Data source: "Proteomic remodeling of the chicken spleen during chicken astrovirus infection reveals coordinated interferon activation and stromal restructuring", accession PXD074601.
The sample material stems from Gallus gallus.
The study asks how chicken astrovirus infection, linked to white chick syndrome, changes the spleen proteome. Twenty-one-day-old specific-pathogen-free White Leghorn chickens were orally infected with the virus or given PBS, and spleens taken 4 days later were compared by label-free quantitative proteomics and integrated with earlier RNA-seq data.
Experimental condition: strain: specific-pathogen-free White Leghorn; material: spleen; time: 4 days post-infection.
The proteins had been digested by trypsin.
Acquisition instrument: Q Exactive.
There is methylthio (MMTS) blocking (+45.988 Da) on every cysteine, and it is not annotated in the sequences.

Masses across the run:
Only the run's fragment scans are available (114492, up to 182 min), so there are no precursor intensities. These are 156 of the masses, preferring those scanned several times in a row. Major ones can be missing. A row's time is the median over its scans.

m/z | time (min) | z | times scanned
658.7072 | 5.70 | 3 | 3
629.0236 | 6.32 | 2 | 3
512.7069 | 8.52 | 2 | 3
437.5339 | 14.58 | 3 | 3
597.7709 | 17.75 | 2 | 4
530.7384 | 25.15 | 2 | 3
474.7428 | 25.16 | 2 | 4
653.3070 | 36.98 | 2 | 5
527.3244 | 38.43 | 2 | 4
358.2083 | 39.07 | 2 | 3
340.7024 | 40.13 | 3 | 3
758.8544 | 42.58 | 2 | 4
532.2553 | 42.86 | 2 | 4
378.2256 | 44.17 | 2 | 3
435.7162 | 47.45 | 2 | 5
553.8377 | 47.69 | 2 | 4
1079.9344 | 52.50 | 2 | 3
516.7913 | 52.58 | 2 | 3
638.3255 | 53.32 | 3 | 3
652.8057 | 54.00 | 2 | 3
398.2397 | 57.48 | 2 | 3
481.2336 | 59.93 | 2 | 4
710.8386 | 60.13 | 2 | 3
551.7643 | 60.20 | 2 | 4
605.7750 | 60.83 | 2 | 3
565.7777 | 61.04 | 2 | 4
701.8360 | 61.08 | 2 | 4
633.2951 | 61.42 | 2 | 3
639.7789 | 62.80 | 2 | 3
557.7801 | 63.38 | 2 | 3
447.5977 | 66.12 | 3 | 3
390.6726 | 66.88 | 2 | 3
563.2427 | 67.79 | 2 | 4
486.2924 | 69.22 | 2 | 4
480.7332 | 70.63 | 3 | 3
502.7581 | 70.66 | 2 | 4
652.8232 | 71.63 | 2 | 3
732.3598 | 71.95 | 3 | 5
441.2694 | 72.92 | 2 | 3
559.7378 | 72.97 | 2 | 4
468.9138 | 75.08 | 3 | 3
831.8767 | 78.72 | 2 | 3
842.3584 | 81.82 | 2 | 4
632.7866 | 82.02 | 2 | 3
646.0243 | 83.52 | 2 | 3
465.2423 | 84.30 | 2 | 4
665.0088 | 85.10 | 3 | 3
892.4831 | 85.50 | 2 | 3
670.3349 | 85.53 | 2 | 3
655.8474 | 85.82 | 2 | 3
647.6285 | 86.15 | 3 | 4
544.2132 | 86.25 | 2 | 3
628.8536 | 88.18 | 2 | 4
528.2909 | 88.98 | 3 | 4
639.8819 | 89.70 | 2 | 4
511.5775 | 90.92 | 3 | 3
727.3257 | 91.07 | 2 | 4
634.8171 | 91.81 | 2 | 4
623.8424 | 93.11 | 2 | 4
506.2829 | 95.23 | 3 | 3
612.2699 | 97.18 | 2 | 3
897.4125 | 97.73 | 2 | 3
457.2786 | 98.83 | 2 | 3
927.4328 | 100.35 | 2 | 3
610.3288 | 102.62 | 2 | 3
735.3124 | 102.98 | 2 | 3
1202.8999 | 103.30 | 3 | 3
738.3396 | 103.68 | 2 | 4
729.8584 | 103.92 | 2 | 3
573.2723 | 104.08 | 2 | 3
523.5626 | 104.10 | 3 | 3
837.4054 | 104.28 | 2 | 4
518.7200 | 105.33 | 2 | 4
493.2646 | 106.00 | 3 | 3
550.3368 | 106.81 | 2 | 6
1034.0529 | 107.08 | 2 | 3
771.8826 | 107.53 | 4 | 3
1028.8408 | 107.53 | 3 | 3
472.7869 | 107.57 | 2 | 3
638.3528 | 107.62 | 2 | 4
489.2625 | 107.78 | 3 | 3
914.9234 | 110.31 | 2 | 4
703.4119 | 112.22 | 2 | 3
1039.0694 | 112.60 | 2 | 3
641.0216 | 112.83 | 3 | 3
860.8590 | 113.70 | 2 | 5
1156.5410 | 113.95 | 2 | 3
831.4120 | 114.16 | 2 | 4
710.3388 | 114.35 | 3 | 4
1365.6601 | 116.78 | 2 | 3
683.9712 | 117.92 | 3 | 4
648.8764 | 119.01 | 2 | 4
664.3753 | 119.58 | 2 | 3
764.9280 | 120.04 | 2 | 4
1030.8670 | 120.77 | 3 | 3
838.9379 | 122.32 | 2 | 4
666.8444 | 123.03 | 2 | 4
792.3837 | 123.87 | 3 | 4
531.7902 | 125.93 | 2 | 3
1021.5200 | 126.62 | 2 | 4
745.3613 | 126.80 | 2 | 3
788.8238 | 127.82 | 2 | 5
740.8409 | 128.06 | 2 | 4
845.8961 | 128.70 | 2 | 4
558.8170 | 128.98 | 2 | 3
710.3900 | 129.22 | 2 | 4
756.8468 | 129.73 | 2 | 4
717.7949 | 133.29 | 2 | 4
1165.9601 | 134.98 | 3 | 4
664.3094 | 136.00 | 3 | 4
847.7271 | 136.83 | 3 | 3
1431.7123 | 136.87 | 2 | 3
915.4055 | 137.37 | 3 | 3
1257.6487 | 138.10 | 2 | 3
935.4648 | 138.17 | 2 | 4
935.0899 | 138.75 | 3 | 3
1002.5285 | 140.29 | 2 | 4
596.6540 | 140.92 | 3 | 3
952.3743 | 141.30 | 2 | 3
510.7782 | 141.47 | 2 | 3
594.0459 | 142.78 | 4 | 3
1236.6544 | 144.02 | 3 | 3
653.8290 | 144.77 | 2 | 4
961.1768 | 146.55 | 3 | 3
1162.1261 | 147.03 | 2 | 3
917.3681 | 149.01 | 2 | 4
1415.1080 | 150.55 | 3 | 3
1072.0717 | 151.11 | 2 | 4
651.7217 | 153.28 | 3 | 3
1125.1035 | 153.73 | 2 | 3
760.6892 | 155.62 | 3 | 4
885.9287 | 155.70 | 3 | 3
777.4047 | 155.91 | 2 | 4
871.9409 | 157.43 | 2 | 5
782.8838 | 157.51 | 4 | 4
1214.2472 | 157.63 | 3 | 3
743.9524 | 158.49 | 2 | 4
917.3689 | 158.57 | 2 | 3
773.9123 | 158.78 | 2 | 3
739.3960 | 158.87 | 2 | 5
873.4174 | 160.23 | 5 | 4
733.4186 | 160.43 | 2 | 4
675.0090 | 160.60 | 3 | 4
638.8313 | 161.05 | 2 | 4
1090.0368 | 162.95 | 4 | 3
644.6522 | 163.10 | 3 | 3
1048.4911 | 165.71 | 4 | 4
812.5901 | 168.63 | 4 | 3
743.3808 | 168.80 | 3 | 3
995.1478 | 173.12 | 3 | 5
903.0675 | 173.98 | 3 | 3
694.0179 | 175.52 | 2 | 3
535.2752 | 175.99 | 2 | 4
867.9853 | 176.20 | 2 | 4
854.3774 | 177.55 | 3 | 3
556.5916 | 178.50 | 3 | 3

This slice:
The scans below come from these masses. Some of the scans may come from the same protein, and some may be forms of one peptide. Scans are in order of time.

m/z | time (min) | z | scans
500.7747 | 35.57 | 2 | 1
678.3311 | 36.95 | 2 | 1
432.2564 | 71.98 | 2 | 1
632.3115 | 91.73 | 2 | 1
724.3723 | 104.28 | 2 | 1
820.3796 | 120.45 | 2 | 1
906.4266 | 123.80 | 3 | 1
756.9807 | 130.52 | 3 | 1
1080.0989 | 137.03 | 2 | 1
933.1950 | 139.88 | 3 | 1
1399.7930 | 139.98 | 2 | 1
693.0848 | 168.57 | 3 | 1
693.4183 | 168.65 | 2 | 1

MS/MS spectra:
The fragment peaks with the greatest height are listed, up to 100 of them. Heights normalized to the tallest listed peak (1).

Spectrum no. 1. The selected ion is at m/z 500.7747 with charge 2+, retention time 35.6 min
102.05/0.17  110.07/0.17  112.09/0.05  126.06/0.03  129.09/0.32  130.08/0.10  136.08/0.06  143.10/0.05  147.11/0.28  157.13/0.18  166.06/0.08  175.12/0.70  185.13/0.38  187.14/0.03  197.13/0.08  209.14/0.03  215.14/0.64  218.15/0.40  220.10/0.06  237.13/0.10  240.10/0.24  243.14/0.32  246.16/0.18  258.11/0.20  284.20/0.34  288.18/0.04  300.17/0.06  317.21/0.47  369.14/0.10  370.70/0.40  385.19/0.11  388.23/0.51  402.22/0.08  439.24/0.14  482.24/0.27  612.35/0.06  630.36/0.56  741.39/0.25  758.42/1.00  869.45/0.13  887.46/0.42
Annotation: y1 (175.12) | y2 (246.16) | y4 (388.23) | y6 (630.36) | y7 (758.42) | y8 (887.46) | b2 (243.14) | y3-NH3 (300.17) | y6-H2O (612.35) | y7-NH3 (741.39) | y7-H2O++ (370.70) | y8-H2O (869.45) | a2 (215.14) | internal LA (185.13) | imm. E (102.05) | imm. R-NH3 (112.09)
Likeliest peptide: IEQELAAAR, 99%
From: Charged multivesicular body protein 4b (CHMP4B, Q5ZHP5)

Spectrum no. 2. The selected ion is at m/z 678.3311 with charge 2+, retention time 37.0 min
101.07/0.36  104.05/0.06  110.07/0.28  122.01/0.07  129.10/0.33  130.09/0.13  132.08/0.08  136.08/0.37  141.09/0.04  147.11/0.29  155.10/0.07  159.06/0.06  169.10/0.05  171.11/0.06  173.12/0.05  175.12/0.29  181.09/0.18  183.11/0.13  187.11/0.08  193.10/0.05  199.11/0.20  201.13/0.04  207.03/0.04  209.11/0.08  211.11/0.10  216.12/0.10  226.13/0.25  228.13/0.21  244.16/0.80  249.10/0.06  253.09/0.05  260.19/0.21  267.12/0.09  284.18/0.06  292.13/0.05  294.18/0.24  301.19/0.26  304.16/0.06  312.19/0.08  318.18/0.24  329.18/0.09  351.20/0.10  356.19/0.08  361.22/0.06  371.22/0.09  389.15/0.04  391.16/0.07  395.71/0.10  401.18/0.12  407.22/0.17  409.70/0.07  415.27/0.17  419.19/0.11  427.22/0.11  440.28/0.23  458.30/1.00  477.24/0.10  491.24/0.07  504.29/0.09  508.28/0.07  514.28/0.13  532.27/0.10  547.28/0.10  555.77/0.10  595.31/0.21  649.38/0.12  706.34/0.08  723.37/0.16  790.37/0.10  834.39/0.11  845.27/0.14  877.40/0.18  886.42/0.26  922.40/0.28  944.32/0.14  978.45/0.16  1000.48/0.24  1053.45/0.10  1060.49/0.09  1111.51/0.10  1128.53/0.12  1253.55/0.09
Annotation: y1 (147.11) | y2 (244.16) | y3 (407.22) | y4 (508.28) | y5 (595.31) | y6 (723.37) | y7 (886.42) | y8 (1000.48) | y9 (1128.53) | b2 (228.13) | b3 (356.19) | y1-NH3 (130.09) | y6-NH3 (706.34) | y9-NH3 (1111.51) | y9-H2O++ (555.77) | b2-NH3 (211.11) | imm. Y (136.08)
Likeliest peptide: LNQNYQSTYPK, 99%
From: Eosinophil peroxidase (EPX, A0A8V1AP82)
Probably co-isolated: CGQEEHDVLTSNEEDRK, 3+, precursor 678.95. Ions: b2 (207.03) | y4 (547.28) | y6 (790.37) | y7 (877.40) | b8 (944.32) | y8 (978.45)

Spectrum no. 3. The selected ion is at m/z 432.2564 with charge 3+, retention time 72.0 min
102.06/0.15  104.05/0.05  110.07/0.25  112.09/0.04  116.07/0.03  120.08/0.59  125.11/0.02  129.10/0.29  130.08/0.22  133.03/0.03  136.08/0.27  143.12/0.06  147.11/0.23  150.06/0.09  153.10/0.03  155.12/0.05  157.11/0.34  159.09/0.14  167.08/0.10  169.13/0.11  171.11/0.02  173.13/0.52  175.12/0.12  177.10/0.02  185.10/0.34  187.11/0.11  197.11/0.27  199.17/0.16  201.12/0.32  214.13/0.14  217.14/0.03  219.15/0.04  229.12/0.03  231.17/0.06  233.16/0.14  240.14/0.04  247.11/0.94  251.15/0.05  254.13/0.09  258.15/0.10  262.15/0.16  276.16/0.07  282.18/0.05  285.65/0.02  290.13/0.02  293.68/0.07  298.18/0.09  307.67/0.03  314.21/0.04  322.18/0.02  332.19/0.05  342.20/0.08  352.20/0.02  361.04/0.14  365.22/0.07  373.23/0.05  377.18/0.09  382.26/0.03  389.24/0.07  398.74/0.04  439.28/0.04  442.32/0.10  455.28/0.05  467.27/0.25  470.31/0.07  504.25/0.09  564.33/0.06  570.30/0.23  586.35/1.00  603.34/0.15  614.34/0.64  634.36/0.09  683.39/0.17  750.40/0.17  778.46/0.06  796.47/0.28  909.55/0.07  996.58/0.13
Annotation: y1 (147.11) | y3 (332.19) | y5 (570.30) | y5++ (285.65) | y6 (683.39) | y7 (796.47) | y7++ (398.74) | y8 (909.55) | y8++ (455.28) | y9 (996.58) | y10+++ (365.22) | b2 (201.12) | b3 (298.18) | y2-NH3 (258.15) | y7-H2O (778.46) | a2 (173.13) | internal SIL (314.21) | internal LHT (352.20) | imm. H (110.07)
Likeliest peptide: ISPSILLHTGQK at M+1, 99%
From: NADH-ubiquinone oxidoreductase chain 5 (ND5, E5DED9)

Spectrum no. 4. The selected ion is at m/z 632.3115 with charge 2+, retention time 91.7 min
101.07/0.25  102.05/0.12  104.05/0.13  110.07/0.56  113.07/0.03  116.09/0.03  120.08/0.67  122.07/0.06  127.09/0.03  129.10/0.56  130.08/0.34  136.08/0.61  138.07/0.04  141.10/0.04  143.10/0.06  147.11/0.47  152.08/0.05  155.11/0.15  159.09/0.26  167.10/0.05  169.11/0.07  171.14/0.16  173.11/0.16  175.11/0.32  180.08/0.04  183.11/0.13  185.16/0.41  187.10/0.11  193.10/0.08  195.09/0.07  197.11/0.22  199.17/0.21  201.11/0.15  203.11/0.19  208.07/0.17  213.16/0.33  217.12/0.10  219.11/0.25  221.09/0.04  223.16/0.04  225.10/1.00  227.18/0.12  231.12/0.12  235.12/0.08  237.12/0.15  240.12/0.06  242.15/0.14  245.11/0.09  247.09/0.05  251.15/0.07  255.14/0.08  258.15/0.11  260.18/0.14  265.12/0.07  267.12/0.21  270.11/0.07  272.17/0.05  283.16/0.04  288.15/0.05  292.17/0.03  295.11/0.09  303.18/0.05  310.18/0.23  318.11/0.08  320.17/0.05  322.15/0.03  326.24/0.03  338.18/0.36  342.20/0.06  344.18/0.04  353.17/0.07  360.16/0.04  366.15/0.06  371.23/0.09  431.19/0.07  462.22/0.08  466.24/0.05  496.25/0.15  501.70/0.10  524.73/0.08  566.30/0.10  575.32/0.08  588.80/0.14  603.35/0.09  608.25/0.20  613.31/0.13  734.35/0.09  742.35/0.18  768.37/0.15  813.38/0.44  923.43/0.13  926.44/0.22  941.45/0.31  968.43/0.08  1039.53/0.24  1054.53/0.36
Annotation: y1 (147.11) | y2 (310.18) | y3 (496.25) | y7 (926.44) | y8 (1039.53) | y9++ (588.80) | b2 (225.10) | b3 (338.18) | b5 (566.30) | b7 (768.37) | y2-H2O (292.17) | b3-H2O (320.17) | internal DMA (318.11) | internal LID (342.20) | internal IDM (360.16) | internal IDMA (431.19) | imm. M (104.05) | imm. H (110.07) | imm. Y (136.08) | imm. W (159.09)
Likeliest peptide: SHLIDMAWYK, 99%
From: NADH-ubiquinone oxidoreductase chain 5 (ND5, E5DED9)

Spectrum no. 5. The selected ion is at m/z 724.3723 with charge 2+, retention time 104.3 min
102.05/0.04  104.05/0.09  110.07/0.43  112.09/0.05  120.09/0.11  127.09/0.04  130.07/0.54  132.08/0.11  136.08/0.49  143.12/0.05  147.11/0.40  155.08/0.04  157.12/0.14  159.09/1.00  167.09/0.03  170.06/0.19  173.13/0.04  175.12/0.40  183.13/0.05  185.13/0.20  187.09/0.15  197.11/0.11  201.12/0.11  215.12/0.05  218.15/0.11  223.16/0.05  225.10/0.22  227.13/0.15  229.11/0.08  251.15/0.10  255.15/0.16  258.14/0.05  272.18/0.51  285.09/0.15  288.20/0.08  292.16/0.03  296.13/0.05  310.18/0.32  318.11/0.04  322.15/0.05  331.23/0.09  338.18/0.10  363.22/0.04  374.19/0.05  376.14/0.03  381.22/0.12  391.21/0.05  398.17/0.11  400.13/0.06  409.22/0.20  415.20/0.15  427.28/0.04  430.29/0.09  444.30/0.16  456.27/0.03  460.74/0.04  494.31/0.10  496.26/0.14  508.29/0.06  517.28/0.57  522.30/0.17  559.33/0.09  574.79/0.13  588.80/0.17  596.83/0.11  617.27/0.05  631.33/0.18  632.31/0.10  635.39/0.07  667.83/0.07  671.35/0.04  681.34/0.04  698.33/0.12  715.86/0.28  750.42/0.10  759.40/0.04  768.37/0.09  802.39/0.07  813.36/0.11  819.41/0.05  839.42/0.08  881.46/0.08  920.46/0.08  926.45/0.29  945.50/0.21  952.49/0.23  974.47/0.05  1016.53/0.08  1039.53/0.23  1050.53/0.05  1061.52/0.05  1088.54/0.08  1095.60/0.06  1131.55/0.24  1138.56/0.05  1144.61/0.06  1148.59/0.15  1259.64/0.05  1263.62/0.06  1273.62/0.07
Compared with scan 4, this peptide measures about 184.12 Da heavier. The peaks in common include that scan's y1, y2, y3, y7, y8 and y9++. Moved by the same mass: that scan's b2 to 409.22 (b4 here), b3 to 522.30 (b5 here), b5 to 750.42 (b7 here), b7 to 952.49 (b9 here).
Annotation: y1 (147.11) | y2 (310.18) | y3 (496.26) | y5 (698.33) | y6 (813.36) | y7 (926.45) | y8 (1039.53) | y9++ (588.80) | y10 (1263.62) | y10++ (632.31) | y11++ (667.83) | b4 (409.22) | b5 (522.30) | b6 (635.39) | b7 (750.42) | b8 (881.46) | b9 (952.49) | b10 (1138.56) | b4-H2O (391.21) | a5 (494.31) | precursor-NH3++ (715.86) | internal ASH (296.13) | internal DMA (318.11) | internal SHL (338.18) | imm. M (104.05) | imm. H (110.07) | imm. Y (136.08) | imm. W (159.09)
Likeliest peptide: IASHLIDMAWYK, 99%
From: NADH-ubiquinone oxidoreductase chain 5 (ND5, E5DED9)

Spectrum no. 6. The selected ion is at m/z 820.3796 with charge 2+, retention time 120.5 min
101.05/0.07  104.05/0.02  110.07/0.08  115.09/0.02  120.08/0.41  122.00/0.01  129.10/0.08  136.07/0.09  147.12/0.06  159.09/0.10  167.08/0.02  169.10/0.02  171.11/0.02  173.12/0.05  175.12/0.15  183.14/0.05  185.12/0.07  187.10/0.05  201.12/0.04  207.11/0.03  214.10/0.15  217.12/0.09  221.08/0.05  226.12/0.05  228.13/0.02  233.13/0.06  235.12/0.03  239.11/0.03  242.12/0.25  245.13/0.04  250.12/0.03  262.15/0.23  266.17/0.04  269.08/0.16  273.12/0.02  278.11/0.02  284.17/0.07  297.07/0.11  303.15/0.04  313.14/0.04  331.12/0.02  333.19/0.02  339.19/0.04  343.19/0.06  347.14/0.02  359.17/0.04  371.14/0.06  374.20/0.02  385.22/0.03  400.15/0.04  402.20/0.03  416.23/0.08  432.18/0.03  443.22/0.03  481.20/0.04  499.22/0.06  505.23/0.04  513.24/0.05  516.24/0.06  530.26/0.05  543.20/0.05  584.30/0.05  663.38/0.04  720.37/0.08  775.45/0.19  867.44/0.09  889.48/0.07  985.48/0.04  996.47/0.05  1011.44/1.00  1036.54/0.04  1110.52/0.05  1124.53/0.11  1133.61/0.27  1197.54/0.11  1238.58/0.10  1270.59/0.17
Annotation: y1 (175.12) | y2 (262.15) | y5 (505.23) | y9 (1011.44) | y10 (1124.53) | y11 (1238.58) | b5 (402.20) | b6 (516.24) | y2-NH3 (245.13) | y3-H2O (359.17) | b2-H2O (169.10) | b3-H2O (226.12) | b6-NH3 (499.22) | a5 (374.20) | internal SAN (273.12) | internal AGDS (331.12) | imm. F (120.08)
Likeliest peptide: VSGSANIPCFLAGDSR, 90%
From: Eosinophil peroxidase (EPX, A0A8V1AP82)

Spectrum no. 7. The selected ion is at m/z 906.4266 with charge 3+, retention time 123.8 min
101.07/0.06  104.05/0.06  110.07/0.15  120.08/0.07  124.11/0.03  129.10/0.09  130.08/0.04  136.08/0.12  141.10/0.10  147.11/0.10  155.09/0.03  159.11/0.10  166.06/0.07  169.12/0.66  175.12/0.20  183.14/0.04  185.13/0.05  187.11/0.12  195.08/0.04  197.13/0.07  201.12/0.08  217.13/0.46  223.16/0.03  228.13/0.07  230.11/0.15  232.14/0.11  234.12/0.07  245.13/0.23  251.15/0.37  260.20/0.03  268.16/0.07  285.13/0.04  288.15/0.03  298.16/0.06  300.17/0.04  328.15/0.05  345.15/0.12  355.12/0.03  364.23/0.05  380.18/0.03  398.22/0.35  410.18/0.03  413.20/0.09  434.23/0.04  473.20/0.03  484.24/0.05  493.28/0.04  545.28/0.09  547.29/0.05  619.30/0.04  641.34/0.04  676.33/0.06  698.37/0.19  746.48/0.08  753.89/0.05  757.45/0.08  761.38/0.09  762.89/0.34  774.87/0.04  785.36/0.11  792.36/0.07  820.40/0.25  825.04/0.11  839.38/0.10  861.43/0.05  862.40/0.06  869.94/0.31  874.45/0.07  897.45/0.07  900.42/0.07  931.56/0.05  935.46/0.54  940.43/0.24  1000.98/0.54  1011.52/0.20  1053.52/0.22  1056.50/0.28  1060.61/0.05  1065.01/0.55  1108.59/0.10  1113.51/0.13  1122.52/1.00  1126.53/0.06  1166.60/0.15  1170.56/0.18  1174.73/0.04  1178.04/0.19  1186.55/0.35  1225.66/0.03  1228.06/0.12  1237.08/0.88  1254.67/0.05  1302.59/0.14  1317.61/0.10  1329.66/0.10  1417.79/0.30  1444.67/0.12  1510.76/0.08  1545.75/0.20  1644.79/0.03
Annotation: y1 (175.12) | y6 (761.38) | y8 (1011.52) | y11++ (698.37) | y12++ (762.89) | y13++ (820.40) | y14++ (869.94) | y15++ (935.46) | y16++ (1000.98) | y17++ (1065.01) | y18++ (1122.52) | y19++ (1186.55) | y20++ (1237.08) | y21++ (1302.59) | b2 (245.13) | y12-H2O++ (753.89) | y14-NH3++ (861.43) | y17-NH3++ (1056.50) | y18-H2O++ (1113.51) | y19-NH3++ (1178.04) | y20-H2O++ (1228.06) | a2 (217.13) | precursor-H2O+++ (900.42) | internal LS (201.12) | internal HL-CO (223.16) | internal HL (251.15) | internal TQDQ (473.20) | imm. Q (101.07) | imm. M (104.05) | imm. H (110.07)
Likeliest peptide: LMTQDQMMVDELRDHLSEQIER, 99%
From: Eosinophil peroxidase (EPX, A0A8V1AP82)
Probably co-isolated: APVTDYLLTYESIDGR, 2+, precursor 906.96. Ions: b3 (268.16) | b5 (484.24) | y5 (547.29) | y6 (676.33) | y7 (839.38) | y8 (940.43) | y9 (1053.52) | y10 (1166.60) | y13 (1545.75)

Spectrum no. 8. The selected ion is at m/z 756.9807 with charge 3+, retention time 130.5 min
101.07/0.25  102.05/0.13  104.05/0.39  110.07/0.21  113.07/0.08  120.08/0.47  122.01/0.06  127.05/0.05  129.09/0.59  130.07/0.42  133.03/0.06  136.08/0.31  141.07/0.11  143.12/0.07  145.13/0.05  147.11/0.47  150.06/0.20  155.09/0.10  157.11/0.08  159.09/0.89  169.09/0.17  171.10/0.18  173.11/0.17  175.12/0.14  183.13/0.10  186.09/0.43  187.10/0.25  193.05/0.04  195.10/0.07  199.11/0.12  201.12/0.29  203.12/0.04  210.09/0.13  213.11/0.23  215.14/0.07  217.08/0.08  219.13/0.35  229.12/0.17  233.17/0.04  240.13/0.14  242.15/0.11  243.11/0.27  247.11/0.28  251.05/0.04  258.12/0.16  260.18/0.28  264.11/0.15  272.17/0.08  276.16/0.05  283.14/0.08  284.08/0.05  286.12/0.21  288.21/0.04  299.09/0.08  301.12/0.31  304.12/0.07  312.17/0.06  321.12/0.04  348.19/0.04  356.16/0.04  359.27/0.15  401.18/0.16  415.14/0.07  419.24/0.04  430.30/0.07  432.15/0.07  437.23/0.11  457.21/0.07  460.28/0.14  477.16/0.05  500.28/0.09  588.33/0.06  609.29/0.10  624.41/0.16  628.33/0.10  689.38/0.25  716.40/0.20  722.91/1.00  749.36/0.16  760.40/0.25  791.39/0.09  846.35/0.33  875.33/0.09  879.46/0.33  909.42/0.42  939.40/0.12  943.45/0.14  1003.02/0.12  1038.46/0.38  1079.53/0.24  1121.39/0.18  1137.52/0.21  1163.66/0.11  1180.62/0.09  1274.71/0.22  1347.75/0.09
Annotation: y1 (150.06) | y2 (264.11) | y3 (321.12) | b7 (875.33) | b9 (1121.39) | b14++ (846.35) | b15++ (939.40) | b2-H2O (240.13) | imm. M (104.05) | imm. W (159.09)
Likeliest peptide: KEEEEDDDMKELEAWAGNM, 75%
From: Charged multivesicular body protein 4b (CHMP4B, Q5ZHP5), if the peptide is right

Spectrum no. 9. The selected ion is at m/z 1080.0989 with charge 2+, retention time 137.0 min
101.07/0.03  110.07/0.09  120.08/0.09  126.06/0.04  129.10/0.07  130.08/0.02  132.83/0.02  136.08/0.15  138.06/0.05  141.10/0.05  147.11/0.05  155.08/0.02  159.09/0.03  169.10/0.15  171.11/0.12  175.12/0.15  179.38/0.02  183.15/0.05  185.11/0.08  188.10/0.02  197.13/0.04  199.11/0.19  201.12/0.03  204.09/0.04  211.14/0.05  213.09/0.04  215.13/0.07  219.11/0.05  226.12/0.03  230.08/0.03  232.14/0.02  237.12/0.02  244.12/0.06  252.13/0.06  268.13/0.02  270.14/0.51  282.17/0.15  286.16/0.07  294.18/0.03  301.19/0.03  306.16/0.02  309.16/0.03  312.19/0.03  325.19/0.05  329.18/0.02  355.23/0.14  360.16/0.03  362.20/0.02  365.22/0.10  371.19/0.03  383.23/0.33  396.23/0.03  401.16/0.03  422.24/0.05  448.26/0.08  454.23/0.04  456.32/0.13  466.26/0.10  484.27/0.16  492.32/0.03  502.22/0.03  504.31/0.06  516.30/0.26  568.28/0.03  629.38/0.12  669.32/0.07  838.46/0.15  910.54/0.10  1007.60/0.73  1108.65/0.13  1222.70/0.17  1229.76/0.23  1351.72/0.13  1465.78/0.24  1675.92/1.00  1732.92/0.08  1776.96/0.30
Annotation: y1 (175.12) | y2 (306.16) | y4 (516.30) | y5 (629.38) | y8 (910.54) | y9 (1007.60) | y10 (1108.65) | y11 (1222.70) | y12 (1351.72) | y13 (1465.78) | y15 (1675.92) | y15++ (838.46) | y16 (1776.96) | b2 (199.11) | b3 (270.14) | b4 (383.23) | b5 (484.27) | b3-H2O (252.13) | b4-H2O (365.22) | b5-H2O (466.26) | a2 (171.11) | a4 (355.23) | internal PI-CO (183.15) | internal PI (211.14) | internal ITP-H2O (294.18) | internal ITP (312.19) | internal PIN (325.19) | internal PINE (454.23) | internal PPAIL (492.32) | internal PINEN (568.28) | internal PINENT (669.32)
Likeliest peptide: TPAITPINENTPPAILPIMR, 99%
From: NADH-ubiquinone oxidoreductase chain 5 (ND5, E5DED9)

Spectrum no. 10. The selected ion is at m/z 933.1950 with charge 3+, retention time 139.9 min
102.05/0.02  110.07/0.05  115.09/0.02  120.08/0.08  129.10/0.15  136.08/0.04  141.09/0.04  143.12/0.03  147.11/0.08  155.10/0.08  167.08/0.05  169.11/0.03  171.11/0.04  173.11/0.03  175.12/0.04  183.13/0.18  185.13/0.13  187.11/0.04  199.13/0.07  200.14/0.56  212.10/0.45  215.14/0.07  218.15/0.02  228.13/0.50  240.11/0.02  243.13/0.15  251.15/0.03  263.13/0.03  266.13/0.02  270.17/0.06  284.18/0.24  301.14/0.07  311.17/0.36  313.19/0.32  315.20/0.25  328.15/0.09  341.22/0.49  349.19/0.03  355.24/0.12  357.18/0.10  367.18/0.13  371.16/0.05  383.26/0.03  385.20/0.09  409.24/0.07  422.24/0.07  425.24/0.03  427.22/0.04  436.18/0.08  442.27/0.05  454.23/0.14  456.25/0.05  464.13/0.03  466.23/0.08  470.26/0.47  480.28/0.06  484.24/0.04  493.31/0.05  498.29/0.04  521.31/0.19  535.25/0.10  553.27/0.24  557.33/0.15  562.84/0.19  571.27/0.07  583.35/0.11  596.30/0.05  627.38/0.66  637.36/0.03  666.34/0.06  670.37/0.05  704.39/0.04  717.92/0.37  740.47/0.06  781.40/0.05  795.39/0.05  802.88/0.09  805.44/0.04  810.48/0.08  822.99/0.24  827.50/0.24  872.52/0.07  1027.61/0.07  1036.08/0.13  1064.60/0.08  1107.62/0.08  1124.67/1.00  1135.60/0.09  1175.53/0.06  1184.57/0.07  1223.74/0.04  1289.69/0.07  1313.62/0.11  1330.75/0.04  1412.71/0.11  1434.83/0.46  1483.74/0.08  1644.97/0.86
Annotation: y1 (147.11) | y2 (218.15) | y3 (315.20) | y6 (627.38) | y7 (740.47) | y8 (827.50) | y10 (1027.61) | y11 (1124.67) | y11++ (562.84) | y12 (1223.74) | y14 (1434.83) | y14++ (717.92) | y16 (1644.97) | y16++ (822.99) | y17++ (872.52) | y20++ (1036.08) | y21++ (1064.60) | b2 (228.13) | b3 (341.22) | b4 (470.26) | b5 (583.35) | b6 (670.37) | y1-H2O (129.10) | y8-NH3 (810.48) | b11-H2O (1135.60) | a2 (200.14) | a4 (442.27) | internal PN (212.10) | internal LE-CO (215.14) | internal LE (243.13) | internal PET (328.15) | internal SGPE (371.16) | internal PLPN (422.24) | internal PETV (427.22) | internal PSISI (498.29) | internal PLPNV (521.31)
Likeliest peptide: NLLEISGPETVPLPNVPSISIPSKPAK, 99%
From: Charged multivesicular body protein 4b (CHMP4B, Q5ZHP5)

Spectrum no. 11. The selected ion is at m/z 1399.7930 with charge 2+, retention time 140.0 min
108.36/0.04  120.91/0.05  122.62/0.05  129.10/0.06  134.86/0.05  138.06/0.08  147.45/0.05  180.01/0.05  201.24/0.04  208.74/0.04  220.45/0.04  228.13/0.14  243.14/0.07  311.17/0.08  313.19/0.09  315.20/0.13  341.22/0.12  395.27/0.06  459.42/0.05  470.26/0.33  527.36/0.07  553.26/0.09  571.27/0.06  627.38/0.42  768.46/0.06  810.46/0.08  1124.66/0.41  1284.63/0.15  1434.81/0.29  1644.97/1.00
Annotation: y3 (315.20) | y6 (627.38) | y11 (1124.66) | y16 (1644.97) | b2 (228.13) | b3 (341.22) | b4 (470.26) | y1-H2O (129.10) | internal LE (243.14) | internal PNV (311.17) | internal PSK (313.19)
Likeliest peptide: NLLEISGPETVPLPNVPSISIPSKPAK at M+1, 90%
From: Charged multivesicular body protein 4b (CHMP4B, Q5ZHP5)

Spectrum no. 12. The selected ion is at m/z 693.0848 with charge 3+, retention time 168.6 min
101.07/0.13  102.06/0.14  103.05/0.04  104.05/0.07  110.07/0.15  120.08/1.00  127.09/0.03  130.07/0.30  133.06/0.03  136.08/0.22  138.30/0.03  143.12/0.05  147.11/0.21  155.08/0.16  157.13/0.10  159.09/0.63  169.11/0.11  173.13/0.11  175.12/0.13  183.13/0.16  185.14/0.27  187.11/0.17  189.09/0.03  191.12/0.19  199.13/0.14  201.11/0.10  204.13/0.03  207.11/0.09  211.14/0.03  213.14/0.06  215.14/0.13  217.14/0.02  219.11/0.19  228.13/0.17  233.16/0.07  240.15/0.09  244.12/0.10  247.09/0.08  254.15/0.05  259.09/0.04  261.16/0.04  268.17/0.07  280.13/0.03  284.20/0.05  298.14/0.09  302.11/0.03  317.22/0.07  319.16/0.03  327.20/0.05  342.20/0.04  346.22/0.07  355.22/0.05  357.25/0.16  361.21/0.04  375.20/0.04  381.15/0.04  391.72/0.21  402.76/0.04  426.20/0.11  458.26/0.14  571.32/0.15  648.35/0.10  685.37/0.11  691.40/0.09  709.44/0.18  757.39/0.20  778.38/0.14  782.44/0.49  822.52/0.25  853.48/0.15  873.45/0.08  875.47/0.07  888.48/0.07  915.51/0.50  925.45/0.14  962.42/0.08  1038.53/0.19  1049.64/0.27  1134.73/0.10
Annotation: y1 (147.11) | y3 (361.21) | y6 (648.35) | y9 (915.51) | y9++ (458.26) | b7 (709.44) | b7++ (355.22) | b8 (822.52) | b10 (1049.64) | b7-H2O++ (346.22) | b8-H2O++ (402.76)
Likeliest peptide: RVPVLGSLLNLPGISSLVDK, 90%
From: Golgi transport 1B (GOLT1B, A0A8V0YMJ8)

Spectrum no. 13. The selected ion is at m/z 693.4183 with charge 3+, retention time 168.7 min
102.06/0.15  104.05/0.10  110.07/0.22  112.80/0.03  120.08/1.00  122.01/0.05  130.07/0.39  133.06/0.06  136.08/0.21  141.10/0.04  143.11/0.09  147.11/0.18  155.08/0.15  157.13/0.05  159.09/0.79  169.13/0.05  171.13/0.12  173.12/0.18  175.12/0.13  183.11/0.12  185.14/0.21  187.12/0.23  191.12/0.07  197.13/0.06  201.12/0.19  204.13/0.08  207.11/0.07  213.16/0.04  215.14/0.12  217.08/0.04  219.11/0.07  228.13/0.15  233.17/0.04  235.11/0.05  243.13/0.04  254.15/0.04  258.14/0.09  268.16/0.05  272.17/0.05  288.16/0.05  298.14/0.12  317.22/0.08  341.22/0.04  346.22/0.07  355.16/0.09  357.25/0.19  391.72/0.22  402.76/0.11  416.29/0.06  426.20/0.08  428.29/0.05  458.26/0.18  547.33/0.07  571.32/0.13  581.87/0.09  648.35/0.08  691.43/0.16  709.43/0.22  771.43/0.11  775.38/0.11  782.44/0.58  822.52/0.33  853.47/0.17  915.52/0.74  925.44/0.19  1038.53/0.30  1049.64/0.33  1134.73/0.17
Annotation: y1 (147.11) | y6 (648.35) | y9 (915.52) | y9++ (458.26) | b7 (709.43) | b8 (822.52) | b10 (1049.64) | b11++ (581.87) | b2-NH3++ (120.08) | b7-H2O (691.43) | b7-H2O++ (346.22) | b8-H2O++ (402.76) | internal LPG (268.16) | internal LLN (341.22)
Likeliest peptide: RVPVLGSLLNLPGISSLVDK at M+1, 80%
From: Golgi transport 1B (GOLT1B, A0A8V0YMJ8), if the peptide is right

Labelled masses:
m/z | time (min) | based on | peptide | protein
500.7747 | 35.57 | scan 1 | IEQELAAAR | CHMP4B
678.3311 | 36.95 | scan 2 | LNQNYQSTYPK | EPX
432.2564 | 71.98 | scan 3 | ISPSILLHTGQK at M+1 | ND5
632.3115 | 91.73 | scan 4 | SHLIDMAWYK | ND5
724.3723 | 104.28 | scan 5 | IASHLIDMAWYK | ND5
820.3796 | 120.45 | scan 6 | VSGSANIPCFLAGDSR | EPX
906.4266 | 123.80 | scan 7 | LMTQDQMMVDELRDHLSEQIER | EPX
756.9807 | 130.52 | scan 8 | KEEEEDDDMKELEAWAGNM (uncertain) | CHMP4B, if the peptide is right
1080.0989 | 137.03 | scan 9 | TPAITPINENTPPAILPIMR | ND5
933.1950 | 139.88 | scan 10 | NLLEISGPETVPLPNVPSISIPSKPAK | CHMP4B
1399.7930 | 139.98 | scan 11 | NLLEISGPETVPLPNVPSISIPSKPAK at M+1 | CHMP4B
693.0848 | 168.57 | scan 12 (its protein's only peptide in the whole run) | RVPVLGSLLNLPGISSLVDK | GOLT1B (rests on one peptide)
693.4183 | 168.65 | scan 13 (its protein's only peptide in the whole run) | RVPVLGSLLNLPGISSLVDK at M+1 (uncertain) | GOLT1B, if the peptide is right (rests on one peptide)

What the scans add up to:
- Scans 1, 10 and 11: 2 peptides of Charged multivesicular body protein 4b (CHMP4B, Q5ZHP5). These scans cover residues 49-57 and 181-207 of its 227 residues. Scan 8 may belong here too.
- Scans 2, 6 and 7: 3 peptides of Eosinophil peroxidase (EPX, A0A8V1AP82). These scans cover residues 363-378, 484-494 and 527-548 of its 736 residues.
- Scans 3, 4, 5 and 9: 4 peptides of NADH-ubiquinone oxidoreductase chain 5 (ND5, E5DED9). These scans cover residues 437-456 and 536-559 of its 605 residues.